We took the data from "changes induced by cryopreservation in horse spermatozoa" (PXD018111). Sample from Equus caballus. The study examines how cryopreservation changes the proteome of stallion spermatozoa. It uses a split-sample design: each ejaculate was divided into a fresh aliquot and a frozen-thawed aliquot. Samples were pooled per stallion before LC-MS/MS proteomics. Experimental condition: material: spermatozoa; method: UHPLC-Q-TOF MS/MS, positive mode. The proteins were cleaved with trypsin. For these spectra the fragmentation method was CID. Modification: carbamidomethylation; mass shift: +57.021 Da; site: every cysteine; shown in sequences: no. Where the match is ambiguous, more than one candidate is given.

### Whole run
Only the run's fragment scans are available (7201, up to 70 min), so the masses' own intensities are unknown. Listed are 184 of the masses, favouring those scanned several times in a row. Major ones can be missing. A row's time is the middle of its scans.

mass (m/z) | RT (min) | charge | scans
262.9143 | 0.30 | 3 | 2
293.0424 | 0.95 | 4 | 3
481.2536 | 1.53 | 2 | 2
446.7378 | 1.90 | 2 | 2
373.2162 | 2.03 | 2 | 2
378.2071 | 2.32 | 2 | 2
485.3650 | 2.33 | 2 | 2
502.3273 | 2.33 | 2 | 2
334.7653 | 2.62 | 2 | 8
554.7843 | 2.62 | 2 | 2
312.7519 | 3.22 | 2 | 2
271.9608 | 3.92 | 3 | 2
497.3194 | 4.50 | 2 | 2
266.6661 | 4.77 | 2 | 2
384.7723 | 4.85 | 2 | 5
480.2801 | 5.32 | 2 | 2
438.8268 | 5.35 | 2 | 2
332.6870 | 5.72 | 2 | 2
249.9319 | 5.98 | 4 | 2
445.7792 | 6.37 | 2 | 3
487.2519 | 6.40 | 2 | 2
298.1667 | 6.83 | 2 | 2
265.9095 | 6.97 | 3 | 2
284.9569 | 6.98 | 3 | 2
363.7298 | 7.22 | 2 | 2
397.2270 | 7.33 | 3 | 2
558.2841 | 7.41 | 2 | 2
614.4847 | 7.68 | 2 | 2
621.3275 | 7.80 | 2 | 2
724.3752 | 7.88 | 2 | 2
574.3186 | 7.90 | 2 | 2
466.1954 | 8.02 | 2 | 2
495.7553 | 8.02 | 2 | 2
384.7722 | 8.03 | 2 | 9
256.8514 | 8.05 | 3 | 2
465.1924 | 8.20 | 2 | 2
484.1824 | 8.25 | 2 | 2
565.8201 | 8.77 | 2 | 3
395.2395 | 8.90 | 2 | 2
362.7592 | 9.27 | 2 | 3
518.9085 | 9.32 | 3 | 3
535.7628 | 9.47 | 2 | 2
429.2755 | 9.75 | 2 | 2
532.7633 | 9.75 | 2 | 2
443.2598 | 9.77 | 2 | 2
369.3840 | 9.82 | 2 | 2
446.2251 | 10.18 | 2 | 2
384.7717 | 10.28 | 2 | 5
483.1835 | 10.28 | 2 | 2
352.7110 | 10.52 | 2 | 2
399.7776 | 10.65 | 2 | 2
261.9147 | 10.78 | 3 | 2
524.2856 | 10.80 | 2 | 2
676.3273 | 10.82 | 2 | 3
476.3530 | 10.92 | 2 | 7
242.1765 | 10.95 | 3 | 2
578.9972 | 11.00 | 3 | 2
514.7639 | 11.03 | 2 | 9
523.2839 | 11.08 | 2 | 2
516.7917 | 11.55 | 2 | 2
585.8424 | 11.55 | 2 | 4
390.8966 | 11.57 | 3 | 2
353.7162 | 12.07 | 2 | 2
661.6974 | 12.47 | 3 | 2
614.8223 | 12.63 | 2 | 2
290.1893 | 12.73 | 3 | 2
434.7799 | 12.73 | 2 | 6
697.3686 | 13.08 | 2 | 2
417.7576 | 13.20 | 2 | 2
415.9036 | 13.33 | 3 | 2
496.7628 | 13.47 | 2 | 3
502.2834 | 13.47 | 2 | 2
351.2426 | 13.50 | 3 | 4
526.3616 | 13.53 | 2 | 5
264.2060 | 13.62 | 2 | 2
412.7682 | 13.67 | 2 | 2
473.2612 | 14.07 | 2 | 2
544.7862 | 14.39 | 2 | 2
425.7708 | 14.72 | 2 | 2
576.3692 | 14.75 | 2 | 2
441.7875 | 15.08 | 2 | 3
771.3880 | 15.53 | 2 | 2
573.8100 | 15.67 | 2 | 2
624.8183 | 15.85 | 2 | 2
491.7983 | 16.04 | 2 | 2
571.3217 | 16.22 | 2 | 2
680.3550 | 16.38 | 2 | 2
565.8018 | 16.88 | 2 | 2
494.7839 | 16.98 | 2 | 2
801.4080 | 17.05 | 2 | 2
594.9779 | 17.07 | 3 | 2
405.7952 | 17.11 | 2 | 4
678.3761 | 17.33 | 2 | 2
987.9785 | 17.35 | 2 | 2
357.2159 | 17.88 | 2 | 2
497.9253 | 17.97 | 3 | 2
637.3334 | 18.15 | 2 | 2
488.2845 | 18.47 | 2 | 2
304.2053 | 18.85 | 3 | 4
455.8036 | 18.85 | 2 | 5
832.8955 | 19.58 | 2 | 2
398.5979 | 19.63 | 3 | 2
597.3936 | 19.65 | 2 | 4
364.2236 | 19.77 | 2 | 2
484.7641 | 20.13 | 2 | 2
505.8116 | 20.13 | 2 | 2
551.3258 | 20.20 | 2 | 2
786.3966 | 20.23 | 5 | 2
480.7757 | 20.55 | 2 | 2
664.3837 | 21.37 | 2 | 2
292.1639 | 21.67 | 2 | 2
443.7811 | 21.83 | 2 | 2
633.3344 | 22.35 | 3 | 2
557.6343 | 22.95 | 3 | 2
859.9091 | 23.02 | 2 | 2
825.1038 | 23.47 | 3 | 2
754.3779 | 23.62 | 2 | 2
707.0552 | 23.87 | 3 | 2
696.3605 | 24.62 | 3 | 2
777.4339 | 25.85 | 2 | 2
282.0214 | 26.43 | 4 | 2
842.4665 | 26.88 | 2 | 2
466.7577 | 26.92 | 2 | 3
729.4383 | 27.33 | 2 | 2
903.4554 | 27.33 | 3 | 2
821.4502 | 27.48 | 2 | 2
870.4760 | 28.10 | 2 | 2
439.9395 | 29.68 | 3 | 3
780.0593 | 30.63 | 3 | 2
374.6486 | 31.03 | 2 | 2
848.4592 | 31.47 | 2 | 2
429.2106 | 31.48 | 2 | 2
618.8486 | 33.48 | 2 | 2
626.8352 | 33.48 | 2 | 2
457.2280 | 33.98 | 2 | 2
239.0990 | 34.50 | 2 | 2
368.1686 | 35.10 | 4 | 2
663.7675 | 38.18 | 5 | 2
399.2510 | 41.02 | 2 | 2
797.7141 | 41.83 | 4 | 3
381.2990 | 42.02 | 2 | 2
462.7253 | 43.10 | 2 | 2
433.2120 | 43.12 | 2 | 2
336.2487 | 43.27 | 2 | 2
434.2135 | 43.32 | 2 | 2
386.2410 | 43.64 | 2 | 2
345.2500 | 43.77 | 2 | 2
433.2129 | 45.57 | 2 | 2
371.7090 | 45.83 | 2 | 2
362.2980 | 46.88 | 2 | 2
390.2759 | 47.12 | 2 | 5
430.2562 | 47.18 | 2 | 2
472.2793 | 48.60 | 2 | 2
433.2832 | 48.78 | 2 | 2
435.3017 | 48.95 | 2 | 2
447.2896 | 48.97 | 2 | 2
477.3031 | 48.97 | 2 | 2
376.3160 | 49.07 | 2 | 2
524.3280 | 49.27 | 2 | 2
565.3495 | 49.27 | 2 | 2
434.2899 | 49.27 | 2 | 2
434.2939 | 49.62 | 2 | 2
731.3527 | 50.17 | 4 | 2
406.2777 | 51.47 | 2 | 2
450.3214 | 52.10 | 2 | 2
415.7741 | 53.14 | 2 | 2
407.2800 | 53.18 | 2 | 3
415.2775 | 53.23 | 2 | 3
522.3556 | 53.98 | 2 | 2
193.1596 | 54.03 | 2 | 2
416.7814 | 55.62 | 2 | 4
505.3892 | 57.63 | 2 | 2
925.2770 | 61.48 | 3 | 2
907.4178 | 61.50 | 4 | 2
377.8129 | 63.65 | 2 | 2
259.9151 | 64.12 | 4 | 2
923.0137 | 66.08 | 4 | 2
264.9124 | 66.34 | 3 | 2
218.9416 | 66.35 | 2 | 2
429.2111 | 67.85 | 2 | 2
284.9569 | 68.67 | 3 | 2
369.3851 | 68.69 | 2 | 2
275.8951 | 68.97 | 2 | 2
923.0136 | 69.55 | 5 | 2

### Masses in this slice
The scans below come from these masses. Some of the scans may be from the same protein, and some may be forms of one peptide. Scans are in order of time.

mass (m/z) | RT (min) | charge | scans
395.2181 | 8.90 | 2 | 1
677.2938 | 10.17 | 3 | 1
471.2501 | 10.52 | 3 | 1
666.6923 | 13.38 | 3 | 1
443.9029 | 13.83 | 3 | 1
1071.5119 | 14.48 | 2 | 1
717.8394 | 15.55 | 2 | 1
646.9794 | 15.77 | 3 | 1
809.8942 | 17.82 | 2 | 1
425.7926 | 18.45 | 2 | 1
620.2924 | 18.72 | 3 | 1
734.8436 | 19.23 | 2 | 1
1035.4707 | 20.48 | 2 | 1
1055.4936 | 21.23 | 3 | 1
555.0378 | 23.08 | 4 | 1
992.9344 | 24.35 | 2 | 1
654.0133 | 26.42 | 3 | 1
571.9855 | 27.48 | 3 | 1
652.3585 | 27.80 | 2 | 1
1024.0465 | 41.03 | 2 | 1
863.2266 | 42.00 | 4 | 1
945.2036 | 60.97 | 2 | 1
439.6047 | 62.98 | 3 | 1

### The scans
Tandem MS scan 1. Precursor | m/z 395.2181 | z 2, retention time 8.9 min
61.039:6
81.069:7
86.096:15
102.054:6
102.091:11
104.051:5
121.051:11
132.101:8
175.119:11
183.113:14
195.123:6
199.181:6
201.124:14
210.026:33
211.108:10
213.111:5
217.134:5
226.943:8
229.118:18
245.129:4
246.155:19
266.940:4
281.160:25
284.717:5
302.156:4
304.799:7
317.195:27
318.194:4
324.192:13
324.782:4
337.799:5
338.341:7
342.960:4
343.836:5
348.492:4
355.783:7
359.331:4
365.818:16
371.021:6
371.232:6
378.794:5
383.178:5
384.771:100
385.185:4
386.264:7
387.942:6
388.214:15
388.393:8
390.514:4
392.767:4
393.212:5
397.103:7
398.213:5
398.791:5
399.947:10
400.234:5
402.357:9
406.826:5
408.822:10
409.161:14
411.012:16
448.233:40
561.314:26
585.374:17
Peptide: EVLMAAR - probable, 95%
Source protein: Cytochrome c oxidase subunit 5B, mitochondrial (ANKRD23, A0A3Q2HIK9)
Ions assigned:
- 86.096: immonium L/I
- 102.054: a1+
- 104.051: immonium M
- 175.119: y1+
- 201.124: a2+
- 211.108: b2-H2O+
- 229.118: b2+
- 246.155: y2+
- 281.160: y5++
- 317.195: y3+
- 324.192: b3-H2O+
- 448.233: y4+
- 561.314: y5+

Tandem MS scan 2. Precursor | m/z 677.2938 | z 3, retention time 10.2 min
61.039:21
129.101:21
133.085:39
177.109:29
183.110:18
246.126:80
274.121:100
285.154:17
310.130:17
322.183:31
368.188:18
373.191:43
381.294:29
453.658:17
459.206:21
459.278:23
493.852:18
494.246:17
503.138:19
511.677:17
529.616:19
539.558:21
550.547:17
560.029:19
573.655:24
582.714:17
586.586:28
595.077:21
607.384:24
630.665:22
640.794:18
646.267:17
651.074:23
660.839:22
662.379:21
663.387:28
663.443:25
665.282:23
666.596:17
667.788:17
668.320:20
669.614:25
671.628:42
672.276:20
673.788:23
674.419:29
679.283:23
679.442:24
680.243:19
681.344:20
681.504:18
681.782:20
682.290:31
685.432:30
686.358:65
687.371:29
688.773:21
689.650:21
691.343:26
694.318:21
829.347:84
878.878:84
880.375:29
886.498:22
Peptide: CLVTTEHHGEGDQDEFR - probable, 90%
Source protein: Golgi associated RAB2B interactor family member 3 (GARIN3, A0A9L0SY79)
Ions assigned:
- 246.126: a2+
- 274.121: b2+
- 322.183: y2+
- 373.191: b3+
- 671.628: precursor-NH3+++
- 694.318: y5+
- 829.347: y14++
- 878.878: y15++

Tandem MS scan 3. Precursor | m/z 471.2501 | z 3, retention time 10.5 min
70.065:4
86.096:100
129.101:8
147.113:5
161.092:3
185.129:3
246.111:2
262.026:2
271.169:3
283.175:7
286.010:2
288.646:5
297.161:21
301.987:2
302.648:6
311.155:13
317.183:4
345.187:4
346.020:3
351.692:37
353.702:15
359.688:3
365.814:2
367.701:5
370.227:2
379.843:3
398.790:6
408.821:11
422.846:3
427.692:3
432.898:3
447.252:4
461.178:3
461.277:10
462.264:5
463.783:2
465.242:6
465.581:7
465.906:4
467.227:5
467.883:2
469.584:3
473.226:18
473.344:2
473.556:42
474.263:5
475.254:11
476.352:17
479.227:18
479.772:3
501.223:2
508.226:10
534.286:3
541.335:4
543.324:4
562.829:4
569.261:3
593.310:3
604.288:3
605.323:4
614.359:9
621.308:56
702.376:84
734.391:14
Peptide: not identified

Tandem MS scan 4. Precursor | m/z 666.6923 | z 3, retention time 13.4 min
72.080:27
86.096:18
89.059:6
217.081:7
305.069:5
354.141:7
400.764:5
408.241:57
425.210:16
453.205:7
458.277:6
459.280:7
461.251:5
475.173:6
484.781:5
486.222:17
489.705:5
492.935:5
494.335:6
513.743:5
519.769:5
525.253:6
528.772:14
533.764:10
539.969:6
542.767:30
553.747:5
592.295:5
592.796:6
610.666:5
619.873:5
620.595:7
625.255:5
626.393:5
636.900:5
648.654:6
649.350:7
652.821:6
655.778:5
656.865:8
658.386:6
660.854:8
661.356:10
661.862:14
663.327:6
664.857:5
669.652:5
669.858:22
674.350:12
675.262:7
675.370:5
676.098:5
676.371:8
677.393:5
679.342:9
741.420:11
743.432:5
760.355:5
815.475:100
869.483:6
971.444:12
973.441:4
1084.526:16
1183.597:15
Peptide: AASGTKEDPNLVPSITNKR - uncertain, 60%
Source protein: Cytochrome c oxidase subunit 5B, mitochondrial (ANKRD23, A0A3Q2HIK9), if the peptide is right
Ions assigned:
- 72.080: immonium V
- 86.096: immonium L/I
- 408.241: y7++
- 486.222: b10++
- 533.764: b11-H2O++
- 542.767: b11++
- 592.295: b12++
- 592.796: b12++ 13C
- 619.873: y11++
- 760.355: b8+
- 815.475: y7+
- 971.444: b10+
- 1084.526: b11+
- 1183.597: b12+

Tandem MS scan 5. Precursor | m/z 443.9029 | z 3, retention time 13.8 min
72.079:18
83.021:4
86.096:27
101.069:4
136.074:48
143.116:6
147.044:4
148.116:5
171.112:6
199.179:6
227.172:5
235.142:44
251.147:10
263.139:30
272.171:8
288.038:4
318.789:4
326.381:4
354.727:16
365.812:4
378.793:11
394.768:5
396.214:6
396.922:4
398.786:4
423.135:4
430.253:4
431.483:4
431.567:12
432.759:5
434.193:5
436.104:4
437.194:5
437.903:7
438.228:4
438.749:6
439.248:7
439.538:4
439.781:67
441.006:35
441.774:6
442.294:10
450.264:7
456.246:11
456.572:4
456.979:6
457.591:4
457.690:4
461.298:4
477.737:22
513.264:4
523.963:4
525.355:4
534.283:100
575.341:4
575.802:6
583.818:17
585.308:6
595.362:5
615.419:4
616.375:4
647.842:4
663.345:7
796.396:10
Peptide: YVIYAYREPR - favoured, 75%
Source protein: Zona pellucida binding protein (ZPBP, A0A3Q2GWC0), if the peptide is right
Ions assigned:
- 72.079: immonium V
- 86.096: immonium L/I
- 136.074: immonium Y
- 235.142: a2+
- 263.139: b2+
- 272.171: y2+
- 396.214: y6++
- 437.903: precursor-H2O+++
- 438.228: precursor-NH3+++
- 456.246: b7-H2O++
- 477.737: y7++
- 534.283: y8++
- 583.818: y9++

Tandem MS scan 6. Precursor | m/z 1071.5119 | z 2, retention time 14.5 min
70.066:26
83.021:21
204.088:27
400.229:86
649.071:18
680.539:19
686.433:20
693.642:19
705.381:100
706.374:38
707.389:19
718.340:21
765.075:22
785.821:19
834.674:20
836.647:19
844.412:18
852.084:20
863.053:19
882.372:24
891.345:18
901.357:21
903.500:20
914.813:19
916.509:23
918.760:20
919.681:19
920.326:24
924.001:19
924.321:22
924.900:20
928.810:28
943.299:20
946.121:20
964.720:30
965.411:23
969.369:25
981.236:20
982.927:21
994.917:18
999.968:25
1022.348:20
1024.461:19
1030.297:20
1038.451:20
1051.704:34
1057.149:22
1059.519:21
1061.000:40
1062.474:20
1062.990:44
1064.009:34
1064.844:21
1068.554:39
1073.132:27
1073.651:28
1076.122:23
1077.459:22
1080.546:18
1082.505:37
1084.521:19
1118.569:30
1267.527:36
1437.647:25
Peptide: DVSGASSSAYVGGEGIPHAPQR - uncertain, 60%
Source protein: Golgi associated RAB2B interactor family member 3 (GARIN3, A0A9L0SY79), if the peptide is right
Ions assigned:
- 70.066: immonium P
- 400.229: y3+
- 705.381: y6+
- 1024.461: b11+
- 1062.990: precursor-NH3++
- 1118.569: y11+
- 1267.527: b14+
- 1437.647: b16+

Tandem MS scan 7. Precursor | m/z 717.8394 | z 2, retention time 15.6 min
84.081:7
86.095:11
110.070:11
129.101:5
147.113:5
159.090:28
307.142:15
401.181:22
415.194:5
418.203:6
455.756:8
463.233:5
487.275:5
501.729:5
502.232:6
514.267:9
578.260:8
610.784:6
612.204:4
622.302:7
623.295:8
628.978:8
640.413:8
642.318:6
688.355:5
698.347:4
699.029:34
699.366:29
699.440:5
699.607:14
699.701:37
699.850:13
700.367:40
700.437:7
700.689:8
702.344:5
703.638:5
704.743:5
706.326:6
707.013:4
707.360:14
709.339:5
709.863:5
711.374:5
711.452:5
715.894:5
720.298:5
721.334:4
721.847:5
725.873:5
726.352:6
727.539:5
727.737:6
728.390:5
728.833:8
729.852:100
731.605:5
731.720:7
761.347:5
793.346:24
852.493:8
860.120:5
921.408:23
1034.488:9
Peptide: VDWLQSQN(deam)GVCK - secure, 98%
Source protein: A-kinase anchoring protein 3 (AKAP3, A0A3Q2HIA1)
Ions assigned:
- 84.081: immonium K-NH3
- 86.095: immonium L/I
- 129.101: y1-H2O+
- 147.113: y1+
- 159.090: immonium W
- 307.142: y2+
- 401.181: b3+
- 415.194: internal DWL
- 463.233: y4+
- 514.267: b4+
- 578.260: y5+
- 610.784: y10++
- 642.318: b5+
- 706.326: y6+
- 793.346: y7+
- 921.408: y8+
- 1034.488: y9+

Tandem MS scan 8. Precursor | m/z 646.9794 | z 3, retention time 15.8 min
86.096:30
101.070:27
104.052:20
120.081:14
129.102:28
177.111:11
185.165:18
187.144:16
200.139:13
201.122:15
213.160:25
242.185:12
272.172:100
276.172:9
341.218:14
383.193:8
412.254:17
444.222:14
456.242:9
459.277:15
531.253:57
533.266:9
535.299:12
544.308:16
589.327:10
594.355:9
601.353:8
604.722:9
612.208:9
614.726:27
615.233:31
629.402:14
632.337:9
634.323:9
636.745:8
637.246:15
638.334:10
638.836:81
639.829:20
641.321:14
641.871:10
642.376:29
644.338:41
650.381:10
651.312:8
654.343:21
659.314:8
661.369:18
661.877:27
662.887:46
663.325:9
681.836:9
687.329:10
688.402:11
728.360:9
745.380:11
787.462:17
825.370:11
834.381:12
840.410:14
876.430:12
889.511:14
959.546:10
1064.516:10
Peptide: FKAGESSLGGEMTISGDPR - probable, 90%
Source protein: A-kinase anchoring protein 3 (AKAP3, A0A3Q2HIA1)
Ions assigned:
- 86.096: immonium L/I
- 104.052: immonium M
- 120.081: immonium F
- 272.172: y2+
- 276.172: b2+
- 444.222: y4+
- 531.253: y5+
- 533.266: b5+
- 644.338: y6+
- 651.312: y13-H2O++
- 728.360: y7-NH3+
- 745.380: y7+
- 825.370: b17-H2O++
- 834.381: b17++
- 876.430: y8+

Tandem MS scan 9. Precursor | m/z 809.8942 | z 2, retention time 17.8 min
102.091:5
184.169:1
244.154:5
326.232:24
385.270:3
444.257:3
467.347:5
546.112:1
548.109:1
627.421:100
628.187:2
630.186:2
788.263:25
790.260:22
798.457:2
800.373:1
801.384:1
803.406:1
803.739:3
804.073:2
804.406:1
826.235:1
Peptide: EIDQEAAVEMSQLR - uncertain, 60%
Source protein: Cytochrome b-c1 complex subunit Rieske, mitochondrial (UQCRFS1, F6QGE9), if the peptide is right
Ions assigned:
- 801.384: precursor-NH3++

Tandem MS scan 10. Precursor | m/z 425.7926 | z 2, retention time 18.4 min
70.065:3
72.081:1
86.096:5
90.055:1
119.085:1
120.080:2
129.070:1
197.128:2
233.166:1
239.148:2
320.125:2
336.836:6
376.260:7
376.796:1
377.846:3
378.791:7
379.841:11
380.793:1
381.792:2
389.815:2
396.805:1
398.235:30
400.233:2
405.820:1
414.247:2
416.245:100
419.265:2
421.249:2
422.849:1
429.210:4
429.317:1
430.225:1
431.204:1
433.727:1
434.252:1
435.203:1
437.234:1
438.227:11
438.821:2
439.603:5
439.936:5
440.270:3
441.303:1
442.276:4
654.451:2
Peptide: VPLIIAPK - probable, 85%
Source protein: Cilia and flagella associated protein 70 (CFAP70, F6S9Q6)
Ions assigned:
- 70.065: immonium P
- 72.081: immonium V
- 86.096: immonium L/I
- 197.128: b2+
- 376.260: y7++
- 654.451: y6+

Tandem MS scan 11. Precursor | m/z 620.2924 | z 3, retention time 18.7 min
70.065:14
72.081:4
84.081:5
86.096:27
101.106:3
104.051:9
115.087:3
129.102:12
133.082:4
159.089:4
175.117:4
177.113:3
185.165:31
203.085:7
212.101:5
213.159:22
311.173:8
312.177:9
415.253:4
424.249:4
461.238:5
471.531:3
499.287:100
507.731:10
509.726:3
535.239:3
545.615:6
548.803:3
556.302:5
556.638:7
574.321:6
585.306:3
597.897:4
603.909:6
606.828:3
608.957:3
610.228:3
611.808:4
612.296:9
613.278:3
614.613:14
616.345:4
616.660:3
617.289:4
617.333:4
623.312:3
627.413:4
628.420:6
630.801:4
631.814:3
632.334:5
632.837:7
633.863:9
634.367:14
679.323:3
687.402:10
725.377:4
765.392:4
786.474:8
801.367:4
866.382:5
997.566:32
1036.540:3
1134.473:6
Peptide: KEDMILDCELNWHR - secure, 99%
Source protein: Izumo sperm-oocyte fusion 1 (IZUMO1, A0A3Q2KUM8)
Ions assigned:
- 84.081: immonium K-NH3
- 86.096: immonium L/I
- 101.106: a1+
- 104.051: immonium M
- 159.089: immonium W
- 175.117: y1+
- 312.177: y2+
- 507.731: y7++
- 612.296: y4+
- 613.278: y9-NH3++
- 614.613: precursor-NH3+++
- 617.289: b5+
- 725.377: y5+
- 801.367: y12++
- 1134.473: b9+

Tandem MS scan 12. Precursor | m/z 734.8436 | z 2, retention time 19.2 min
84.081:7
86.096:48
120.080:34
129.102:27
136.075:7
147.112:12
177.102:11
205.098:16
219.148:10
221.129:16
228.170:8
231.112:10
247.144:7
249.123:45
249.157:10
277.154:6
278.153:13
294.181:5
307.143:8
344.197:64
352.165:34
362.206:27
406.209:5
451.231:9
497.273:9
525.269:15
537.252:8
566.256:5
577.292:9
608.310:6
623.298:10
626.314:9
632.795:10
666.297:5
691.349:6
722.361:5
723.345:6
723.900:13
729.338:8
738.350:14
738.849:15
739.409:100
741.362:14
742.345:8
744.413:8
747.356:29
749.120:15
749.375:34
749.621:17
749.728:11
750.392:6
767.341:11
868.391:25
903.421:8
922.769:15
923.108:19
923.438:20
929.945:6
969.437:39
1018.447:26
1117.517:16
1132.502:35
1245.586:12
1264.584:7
Peptide: GFFVDYYNTTNK - secure, 99%
Source protein: A-kinase anchoring protein 3 (AKAP3, A0A3Q2HIA1)
Ions assigned:
- 84.081: immonium K-NH3
- 120.080: immonium F
- 129.102: y1-H2O+
- 136.075: immonium Y
- 147.112: y1+
- 177.102: a2+
- 205.098: b2+
- 344.197: y3-H2O+
- 352.165: b3+
- 362.206: y3+
- 451.231: b4+
- 566.256: b5+
- 577.292: y5+
- 632.795: y10++
- 903.421: y7+
- 1018.447: y8+
- 1117.517: y9+
- 1264.584: y10+

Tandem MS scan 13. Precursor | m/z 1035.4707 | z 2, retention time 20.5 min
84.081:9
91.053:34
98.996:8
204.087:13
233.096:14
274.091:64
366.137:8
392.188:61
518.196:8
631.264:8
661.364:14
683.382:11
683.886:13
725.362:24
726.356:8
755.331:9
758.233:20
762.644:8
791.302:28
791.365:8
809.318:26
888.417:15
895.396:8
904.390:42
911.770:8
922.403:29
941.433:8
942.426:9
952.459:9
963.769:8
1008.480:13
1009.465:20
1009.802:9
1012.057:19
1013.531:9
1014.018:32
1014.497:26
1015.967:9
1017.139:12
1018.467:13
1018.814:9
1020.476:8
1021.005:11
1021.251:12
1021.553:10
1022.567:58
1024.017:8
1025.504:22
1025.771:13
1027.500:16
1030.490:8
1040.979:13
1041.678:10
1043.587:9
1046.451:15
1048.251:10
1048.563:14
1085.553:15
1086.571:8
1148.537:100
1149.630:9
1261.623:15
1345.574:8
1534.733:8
Peptide: TMSSECLLPYYTAQSYR - probable, 90%
Source protein: Golgi associated RAB2B interactor family member 3 (GARIN3, A0A9L0SY79)
Ions assigned:
- 233.096: b2+
- 518.196: b5-H2O+
- 725.362: y6+
- 791.302: b7-H2O+
- 809.318: b7+
- 888.417: y7+
- 904.390: b8-H2O+
- 922.403: b8+
- 1148.537: y9+
- 1261.623: y10+
- 1345.574: b11+
- 1534.733: y12+

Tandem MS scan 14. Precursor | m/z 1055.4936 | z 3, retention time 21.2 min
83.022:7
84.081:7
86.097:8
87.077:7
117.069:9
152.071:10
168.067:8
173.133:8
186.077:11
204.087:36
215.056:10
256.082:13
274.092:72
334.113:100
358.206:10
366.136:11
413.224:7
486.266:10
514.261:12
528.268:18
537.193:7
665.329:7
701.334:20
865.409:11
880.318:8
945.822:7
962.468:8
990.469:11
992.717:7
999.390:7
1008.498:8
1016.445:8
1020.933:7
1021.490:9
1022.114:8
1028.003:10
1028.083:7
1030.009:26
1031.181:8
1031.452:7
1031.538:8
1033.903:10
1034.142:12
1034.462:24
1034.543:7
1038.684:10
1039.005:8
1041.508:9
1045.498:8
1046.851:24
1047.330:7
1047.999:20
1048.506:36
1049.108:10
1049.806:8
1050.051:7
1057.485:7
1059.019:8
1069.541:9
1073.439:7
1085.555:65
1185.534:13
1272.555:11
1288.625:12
Peptide: VDWLQSQN(deam)GVCKVDVYSPGDSQPQDWR - outside chance, 35% or VDWLQSQNGVCKVDVYSPGDSQPQDWR selected as M+1 - outside chance, 35%
The 1 Da shift has two readings: isotope or deamidation.
Source protein: A-kinase anchoring protein 3 (AKAP3, A0A3Q2HIA1), if the peptide is right
Ions assigned for the first candidate:
- 84.081: immonium K-NH3
- 86.097: immonium L/I
- 486.266: a4+
- 514.261: b4+
- 701.334: y5+
- 865.409: b15++
- 990.469: b17++
- 1031.452: y8+
- 1039.005: b18++
- 1049.806: precursor-NH3+++
- 1185.534: y10+
- 1272.555: y11+

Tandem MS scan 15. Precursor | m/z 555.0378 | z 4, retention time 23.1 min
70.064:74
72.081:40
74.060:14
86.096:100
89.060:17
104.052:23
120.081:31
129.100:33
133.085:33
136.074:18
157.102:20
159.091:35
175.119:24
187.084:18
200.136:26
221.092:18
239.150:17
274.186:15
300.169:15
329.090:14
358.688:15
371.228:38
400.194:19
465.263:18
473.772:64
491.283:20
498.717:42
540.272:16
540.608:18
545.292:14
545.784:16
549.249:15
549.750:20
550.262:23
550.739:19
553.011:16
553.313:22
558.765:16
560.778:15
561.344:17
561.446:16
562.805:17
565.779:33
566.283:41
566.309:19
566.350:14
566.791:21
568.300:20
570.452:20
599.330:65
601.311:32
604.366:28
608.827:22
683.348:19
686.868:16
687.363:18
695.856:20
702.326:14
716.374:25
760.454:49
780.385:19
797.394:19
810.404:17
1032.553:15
Peptide: not identified

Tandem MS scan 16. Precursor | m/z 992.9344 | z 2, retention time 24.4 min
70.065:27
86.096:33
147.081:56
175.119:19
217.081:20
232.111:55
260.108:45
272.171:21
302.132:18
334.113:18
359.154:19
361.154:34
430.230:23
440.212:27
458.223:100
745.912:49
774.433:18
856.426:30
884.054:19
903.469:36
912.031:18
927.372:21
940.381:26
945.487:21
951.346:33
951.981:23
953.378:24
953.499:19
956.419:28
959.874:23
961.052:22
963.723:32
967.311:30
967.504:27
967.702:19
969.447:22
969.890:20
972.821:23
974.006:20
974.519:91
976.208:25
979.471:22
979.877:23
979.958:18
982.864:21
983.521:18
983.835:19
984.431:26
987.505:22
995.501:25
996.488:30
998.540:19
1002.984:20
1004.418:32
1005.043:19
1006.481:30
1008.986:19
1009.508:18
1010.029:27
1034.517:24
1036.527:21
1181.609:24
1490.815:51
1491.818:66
Peptide: CVTCDSEVMEALNSLEK - uncertain, 60%
Source protein: Izumo sperm-oocyte fusion 1 (IZUMO1, A0A3Q2KUM8), if the peptide is right
Ions assigned:
- 86.096: immonium L/I
- 232.111: a2+
- 260.108: b2+
- 361.154: b3+
- 774.433: y7+
- 903.469: y8+
- 951.346: b8+
- 984.431: precursor-NH3++
- 1034.517: y9+

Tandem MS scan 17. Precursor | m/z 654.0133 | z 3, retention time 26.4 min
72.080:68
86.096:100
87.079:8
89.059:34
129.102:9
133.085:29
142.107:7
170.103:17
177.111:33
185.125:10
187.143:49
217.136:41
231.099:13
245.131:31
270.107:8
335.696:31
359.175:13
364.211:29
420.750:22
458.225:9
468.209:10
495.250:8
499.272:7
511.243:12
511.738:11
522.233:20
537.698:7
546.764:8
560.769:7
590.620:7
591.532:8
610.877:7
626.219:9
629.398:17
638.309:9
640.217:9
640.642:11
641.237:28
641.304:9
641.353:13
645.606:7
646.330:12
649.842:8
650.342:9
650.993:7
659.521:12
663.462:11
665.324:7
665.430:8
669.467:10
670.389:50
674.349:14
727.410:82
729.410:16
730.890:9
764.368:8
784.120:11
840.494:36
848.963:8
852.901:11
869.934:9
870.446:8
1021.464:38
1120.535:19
Peptide: MLNYIEQEVIGPDGLIR - secure, 99%
Source protein: Rhophilin associated tail protein 1 (ROPN1, F6VE27)
Ions assigned:
- 72.080: immonium V
- 86.096: immonium L/I
- 217.136: a2+
- 245.131: b2+
- 270.107: internal GPD
- 335.696: y6++
- 359.175: b3+
- 364.211: y7++
- 420.750: y8++
- 522.233: b4+
- 670.389: y6+
- 727.410: y7+
- 764.368: b6+
- 840.494: y8+
- 1021.464: b8+
- 1120.535: b9+

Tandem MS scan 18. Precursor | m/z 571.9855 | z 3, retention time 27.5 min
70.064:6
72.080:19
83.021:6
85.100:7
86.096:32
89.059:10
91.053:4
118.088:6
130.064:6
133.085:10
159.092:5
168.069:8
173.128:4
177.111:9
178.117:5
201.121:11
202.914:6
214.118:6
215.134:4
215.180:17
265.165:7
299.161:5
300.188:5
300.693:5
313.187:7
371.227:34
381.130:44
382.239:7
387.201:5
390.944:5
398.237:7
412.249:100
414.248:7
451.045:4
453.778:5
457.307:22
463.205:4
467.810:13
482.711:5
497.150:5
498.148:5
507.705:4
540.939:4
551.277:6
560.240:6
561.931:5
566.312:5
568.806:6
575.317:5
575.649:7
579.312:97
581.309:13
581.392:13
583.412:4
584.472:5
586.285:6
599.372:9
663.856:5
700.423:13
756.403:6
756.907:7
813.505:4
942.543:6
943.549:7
Peptide: VTLSNWAELTPELLK - probable, 90%
Source protein: Rhophilin associated tail protein 1 (ROPN1, F6VE27)
Ions assigned:
- 70.064: immonium P
- 72.080: immonium V
- 86.096: immonium L/I
- 159.092: immonium W
- 173.128: a2+
- 201.121: b2+
- 300.188: y5++
- 566.312: precursor-NH3+++
- 599.372: y5+
- 700.423: y6+
- 813.505: y7+
- 942.543: y8+
- 943.549: y8+ 13C

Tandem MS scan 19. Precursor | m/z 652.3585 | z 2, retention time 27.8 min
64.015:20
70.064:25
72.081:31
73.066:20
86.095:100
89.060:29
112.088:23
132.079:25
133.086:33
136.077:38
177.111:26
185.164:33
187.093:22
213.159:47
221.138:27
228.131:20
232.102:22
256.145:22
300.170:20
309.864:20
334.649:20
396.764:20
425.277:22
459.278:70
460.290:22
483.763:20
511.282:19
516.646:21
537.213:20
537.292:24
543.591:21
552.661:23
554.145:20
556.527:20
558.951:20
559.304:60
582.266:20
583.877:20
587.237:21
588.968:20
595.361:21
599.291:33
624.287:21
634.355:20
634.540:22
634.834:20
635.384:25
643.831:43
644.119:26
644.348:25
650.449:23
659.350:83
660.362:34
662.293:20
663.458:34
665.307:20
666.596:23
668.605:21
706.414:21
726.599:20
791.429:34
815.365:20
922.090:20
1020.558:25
Peptide: unknown

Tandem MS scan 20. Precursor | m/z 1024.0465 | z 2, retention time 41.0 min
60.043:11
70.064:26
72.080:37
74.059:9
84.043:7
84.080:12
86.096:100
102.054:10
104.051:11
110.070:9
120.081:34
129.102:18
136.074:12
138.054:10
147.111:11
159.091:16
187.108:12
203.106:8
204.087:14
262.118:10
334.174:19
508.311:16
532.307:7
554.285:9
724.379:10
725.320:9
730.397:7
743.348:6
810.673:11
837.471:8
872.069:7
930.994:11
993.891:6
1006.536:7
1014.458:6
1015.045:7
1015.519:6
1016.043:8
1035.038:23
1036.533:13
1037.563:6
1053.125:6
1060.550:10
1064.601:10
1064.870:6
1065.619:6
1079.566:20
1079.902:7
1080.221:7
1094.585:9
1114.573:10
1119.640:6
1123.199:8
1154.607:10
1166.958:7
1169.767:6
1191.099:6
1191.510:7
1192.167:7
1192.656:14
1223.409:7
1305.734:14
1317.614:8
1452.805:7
Peptide: SVFFNFIQNLLSETIFK - secure, 99%
Source protein: A-kinase anchoring protein 3 (AKAP3, A0A3Q2HIA1)
Ions assigned:
- 60.043: a1+
- 72.080: immonium V
- 74.059: immonium T
- 84.043: immonium E-H2O
- 84.080: immonium K-NH3
- 86.096: immonium L/I
- 102.054: immonium E
- 120.081: immonium F
- 129.102: y1-H2O+
- 147.111: y1+
- 187.108: b2+
- 262.118: internal FN
- 334.174: b3+
- 508.311: y4+
- 724.379: y6+
- 725.320: b6-NH3+
- 837.471: y7+
- 930.994: y15++
- 1015.045: precursor-H2O++
- 1015.519: precursor-NH3++
- 1064.601: y9+
- 1192.656: y10+
- 1305.734: y11+
- 1452.805: y12+

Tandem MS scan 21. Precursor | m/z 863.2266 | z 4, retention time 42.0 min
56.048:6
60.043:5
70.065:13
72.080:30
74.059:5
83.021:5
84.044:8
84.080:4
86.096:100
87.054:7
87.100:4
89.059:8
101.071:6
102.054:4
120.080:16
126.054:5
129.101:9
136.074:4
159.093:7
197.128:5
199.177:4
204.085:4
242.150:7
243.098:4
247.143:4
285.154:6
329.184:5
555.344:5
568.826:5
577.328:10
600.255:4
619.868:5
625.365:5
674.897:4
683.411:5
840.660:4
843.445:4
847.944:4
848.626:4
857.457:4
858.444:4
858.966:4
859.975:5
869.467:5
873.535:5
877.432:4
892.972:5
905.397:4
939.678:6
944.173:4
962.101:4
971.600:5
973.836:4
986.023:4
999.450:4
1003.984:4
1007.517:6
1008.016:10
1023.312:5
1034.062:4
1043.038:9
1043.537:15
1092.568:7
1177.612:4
Peptide: QLSVKEALLNGLVATEVWMWFYVGEIIGKR - uncertain, 60%
Source protein: ATP synthase subunit (F7BYD1), if the peptide is right
Ions assigned:
- 60.043: immonium S
- 72.080: immonium V
- 74.059: immonium T
- 84.044: immonium E-H2O
- 84.080: immonium K-NH3
- 86.096: immonium L/I
- 87.054: immonium N
- 87.100: immonium L/I 13C
- 101.071: a1+
- 102.054: immonium E
- 120.080: immonium F
- 136.074: immonium Y
- 159.093: immonium W
- 242.150: b2+
- 285.154: internal LNG
- 329.184: b3+
- 568.826: b11-NH3++
- 577.328: b11++
- 625.365: b12-NH3++
- 674.897: b13-NH3++
- 683.411: b13++
- 858.966: precursor-NH3++++
- 1007.517: y16++
- 1008.016: y16++ 13C
- 1043.038: y17++
- 1043.537: y17++ 13C
- 1092.568: y18++
- 1177.612: y20++

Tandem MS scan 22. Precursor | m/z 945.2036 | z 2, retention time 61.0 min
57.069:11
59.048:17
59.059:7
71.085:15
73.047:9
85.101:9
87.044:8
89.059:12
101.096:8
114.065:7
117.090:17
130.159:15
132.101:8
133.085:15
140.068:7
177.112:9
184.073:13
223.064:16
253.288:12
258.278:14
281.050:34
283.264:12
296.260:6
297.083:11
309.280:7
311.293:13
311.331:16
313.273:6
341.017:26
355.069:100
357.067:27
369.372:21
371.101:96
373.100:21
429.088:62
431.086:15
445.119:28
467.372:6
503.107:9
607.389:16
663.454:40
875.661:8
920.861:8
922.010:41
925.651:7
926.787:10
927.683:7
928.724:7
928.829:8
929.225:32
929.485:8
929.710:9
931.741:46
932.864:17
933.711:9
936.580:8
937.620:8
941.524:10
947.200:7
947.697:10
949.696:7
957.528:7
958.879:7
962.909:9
Peptide: none found

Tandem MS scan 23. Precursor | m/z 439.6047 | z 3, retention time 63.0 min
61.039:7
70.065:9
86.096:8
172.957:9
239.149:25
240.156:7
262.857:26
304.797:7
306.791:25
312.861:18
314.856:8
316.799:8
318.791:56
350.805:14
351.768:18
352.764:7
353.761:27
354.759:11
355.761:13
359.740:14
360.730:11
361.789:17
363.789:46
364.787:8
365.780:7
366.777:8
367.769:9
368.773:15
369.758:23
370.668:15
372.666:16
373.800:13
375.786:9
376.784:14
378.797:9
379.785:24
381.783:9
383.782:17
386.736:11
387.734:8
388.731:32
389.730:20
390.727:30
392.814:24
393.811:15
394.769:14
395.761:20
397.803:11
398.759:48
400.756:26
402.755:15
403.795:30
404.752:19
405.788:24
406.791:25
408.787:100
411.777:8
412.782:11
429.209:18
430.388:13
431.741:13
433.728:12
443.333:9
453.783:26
Peptide: unassigned

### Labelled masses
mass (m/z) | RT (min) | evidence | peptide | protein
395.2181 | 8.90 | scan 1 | EVLMAAR | ANKRD23
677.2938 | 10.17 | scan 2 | CLVTTEHHGEGDQDEFR | GARIN3
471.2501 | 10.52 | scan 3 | unlabelled | -
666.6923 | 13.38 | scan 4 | AASGTKEDPNLVPSITNKR (uncertain) | ANKRD23, if the peptide is right
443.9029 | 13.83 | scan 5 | YVIYAYREPR (uncertain) | ZPBP, if the peptide is right
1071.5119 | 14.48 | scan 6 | DVSGASSSAYVGGEGIPHAPQR (uncertain) | GARIN3, if the peptide is right
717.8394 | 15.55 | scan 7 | VDWLQSQN(deam)GVCK | AKAP3
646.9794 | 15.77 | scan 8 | FKAGESSLGGEMTISGDPR | AKAP3
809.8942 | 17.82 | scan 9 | EIDQEAAVEMSQLR (uncertain) | UQCRFS1, if the peptide is right
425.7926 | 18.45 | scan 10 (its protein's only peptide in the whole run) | VPLIIAPK | CFAP70 (rests on one peptide)
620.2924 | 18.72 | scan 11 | KEDMILDCELNWHR | IZUMO1
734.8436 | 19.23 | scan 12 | GFFVDYYNTTNK | AKAP3
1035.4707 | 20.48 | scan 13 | TMSSECLLPYYTAQSYR | GARIN3
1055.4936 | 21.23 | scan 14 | VDWLQSQN(deam)GVCKVDVYSPGDSQPQDWR (only a guess) | AKAP3, if the peptide is right
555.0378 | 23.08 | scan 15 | unlabelled | -
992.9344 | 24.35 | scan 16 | CVTCDSEVMEALNSLEK (uncertain) | IZUMO1, if the peptide is right
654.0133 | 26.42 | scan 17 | MLNYIEQEVIGPDGLIR | ROPN1
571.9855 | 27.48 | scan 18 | VTLSNWAELTPELLK | ROPN1
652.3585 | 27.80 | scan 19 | unlabelled | -
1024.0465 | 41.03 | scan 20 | SVFFNFIQNLLSETIFK | AKAP3
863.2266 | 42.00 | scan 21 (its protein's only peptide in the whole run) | QLSVKEALLNGLVATEVWMWFYVGEIIGKR (uncertain) | ATP synthase subunit (F7BYD1), if the peptide is right (rests on one peptide)
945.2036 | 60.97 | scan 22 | unlabelled | -
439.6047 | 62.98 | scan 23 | unlabelled | -

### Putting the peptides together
- Scans 2 and 13: 2 peptides of Golgi associated RAB2B interactor family member 3 (GARIN3, A0A9L0SY79). These scans cover residues 54-70 and 255-271 of its 641 residues. Scan 6 may belong here too.
- Scans 7, 8, 12 and 20: 4 peptides of A-kinase anchoring protein 3 (AKAP3, A0A3Q2HIA1). These scans cover residues 12-23, 68-86, 88-99 and 600-616 of its 861 residues. Scan 14 may belong here too.
- Scans 17 and 18: 2 peptides of Rhophilin associated tail protein 1 (ROPN1, F6VE27). These scans cover residues 59-73 and 183-199 of its 212 residues.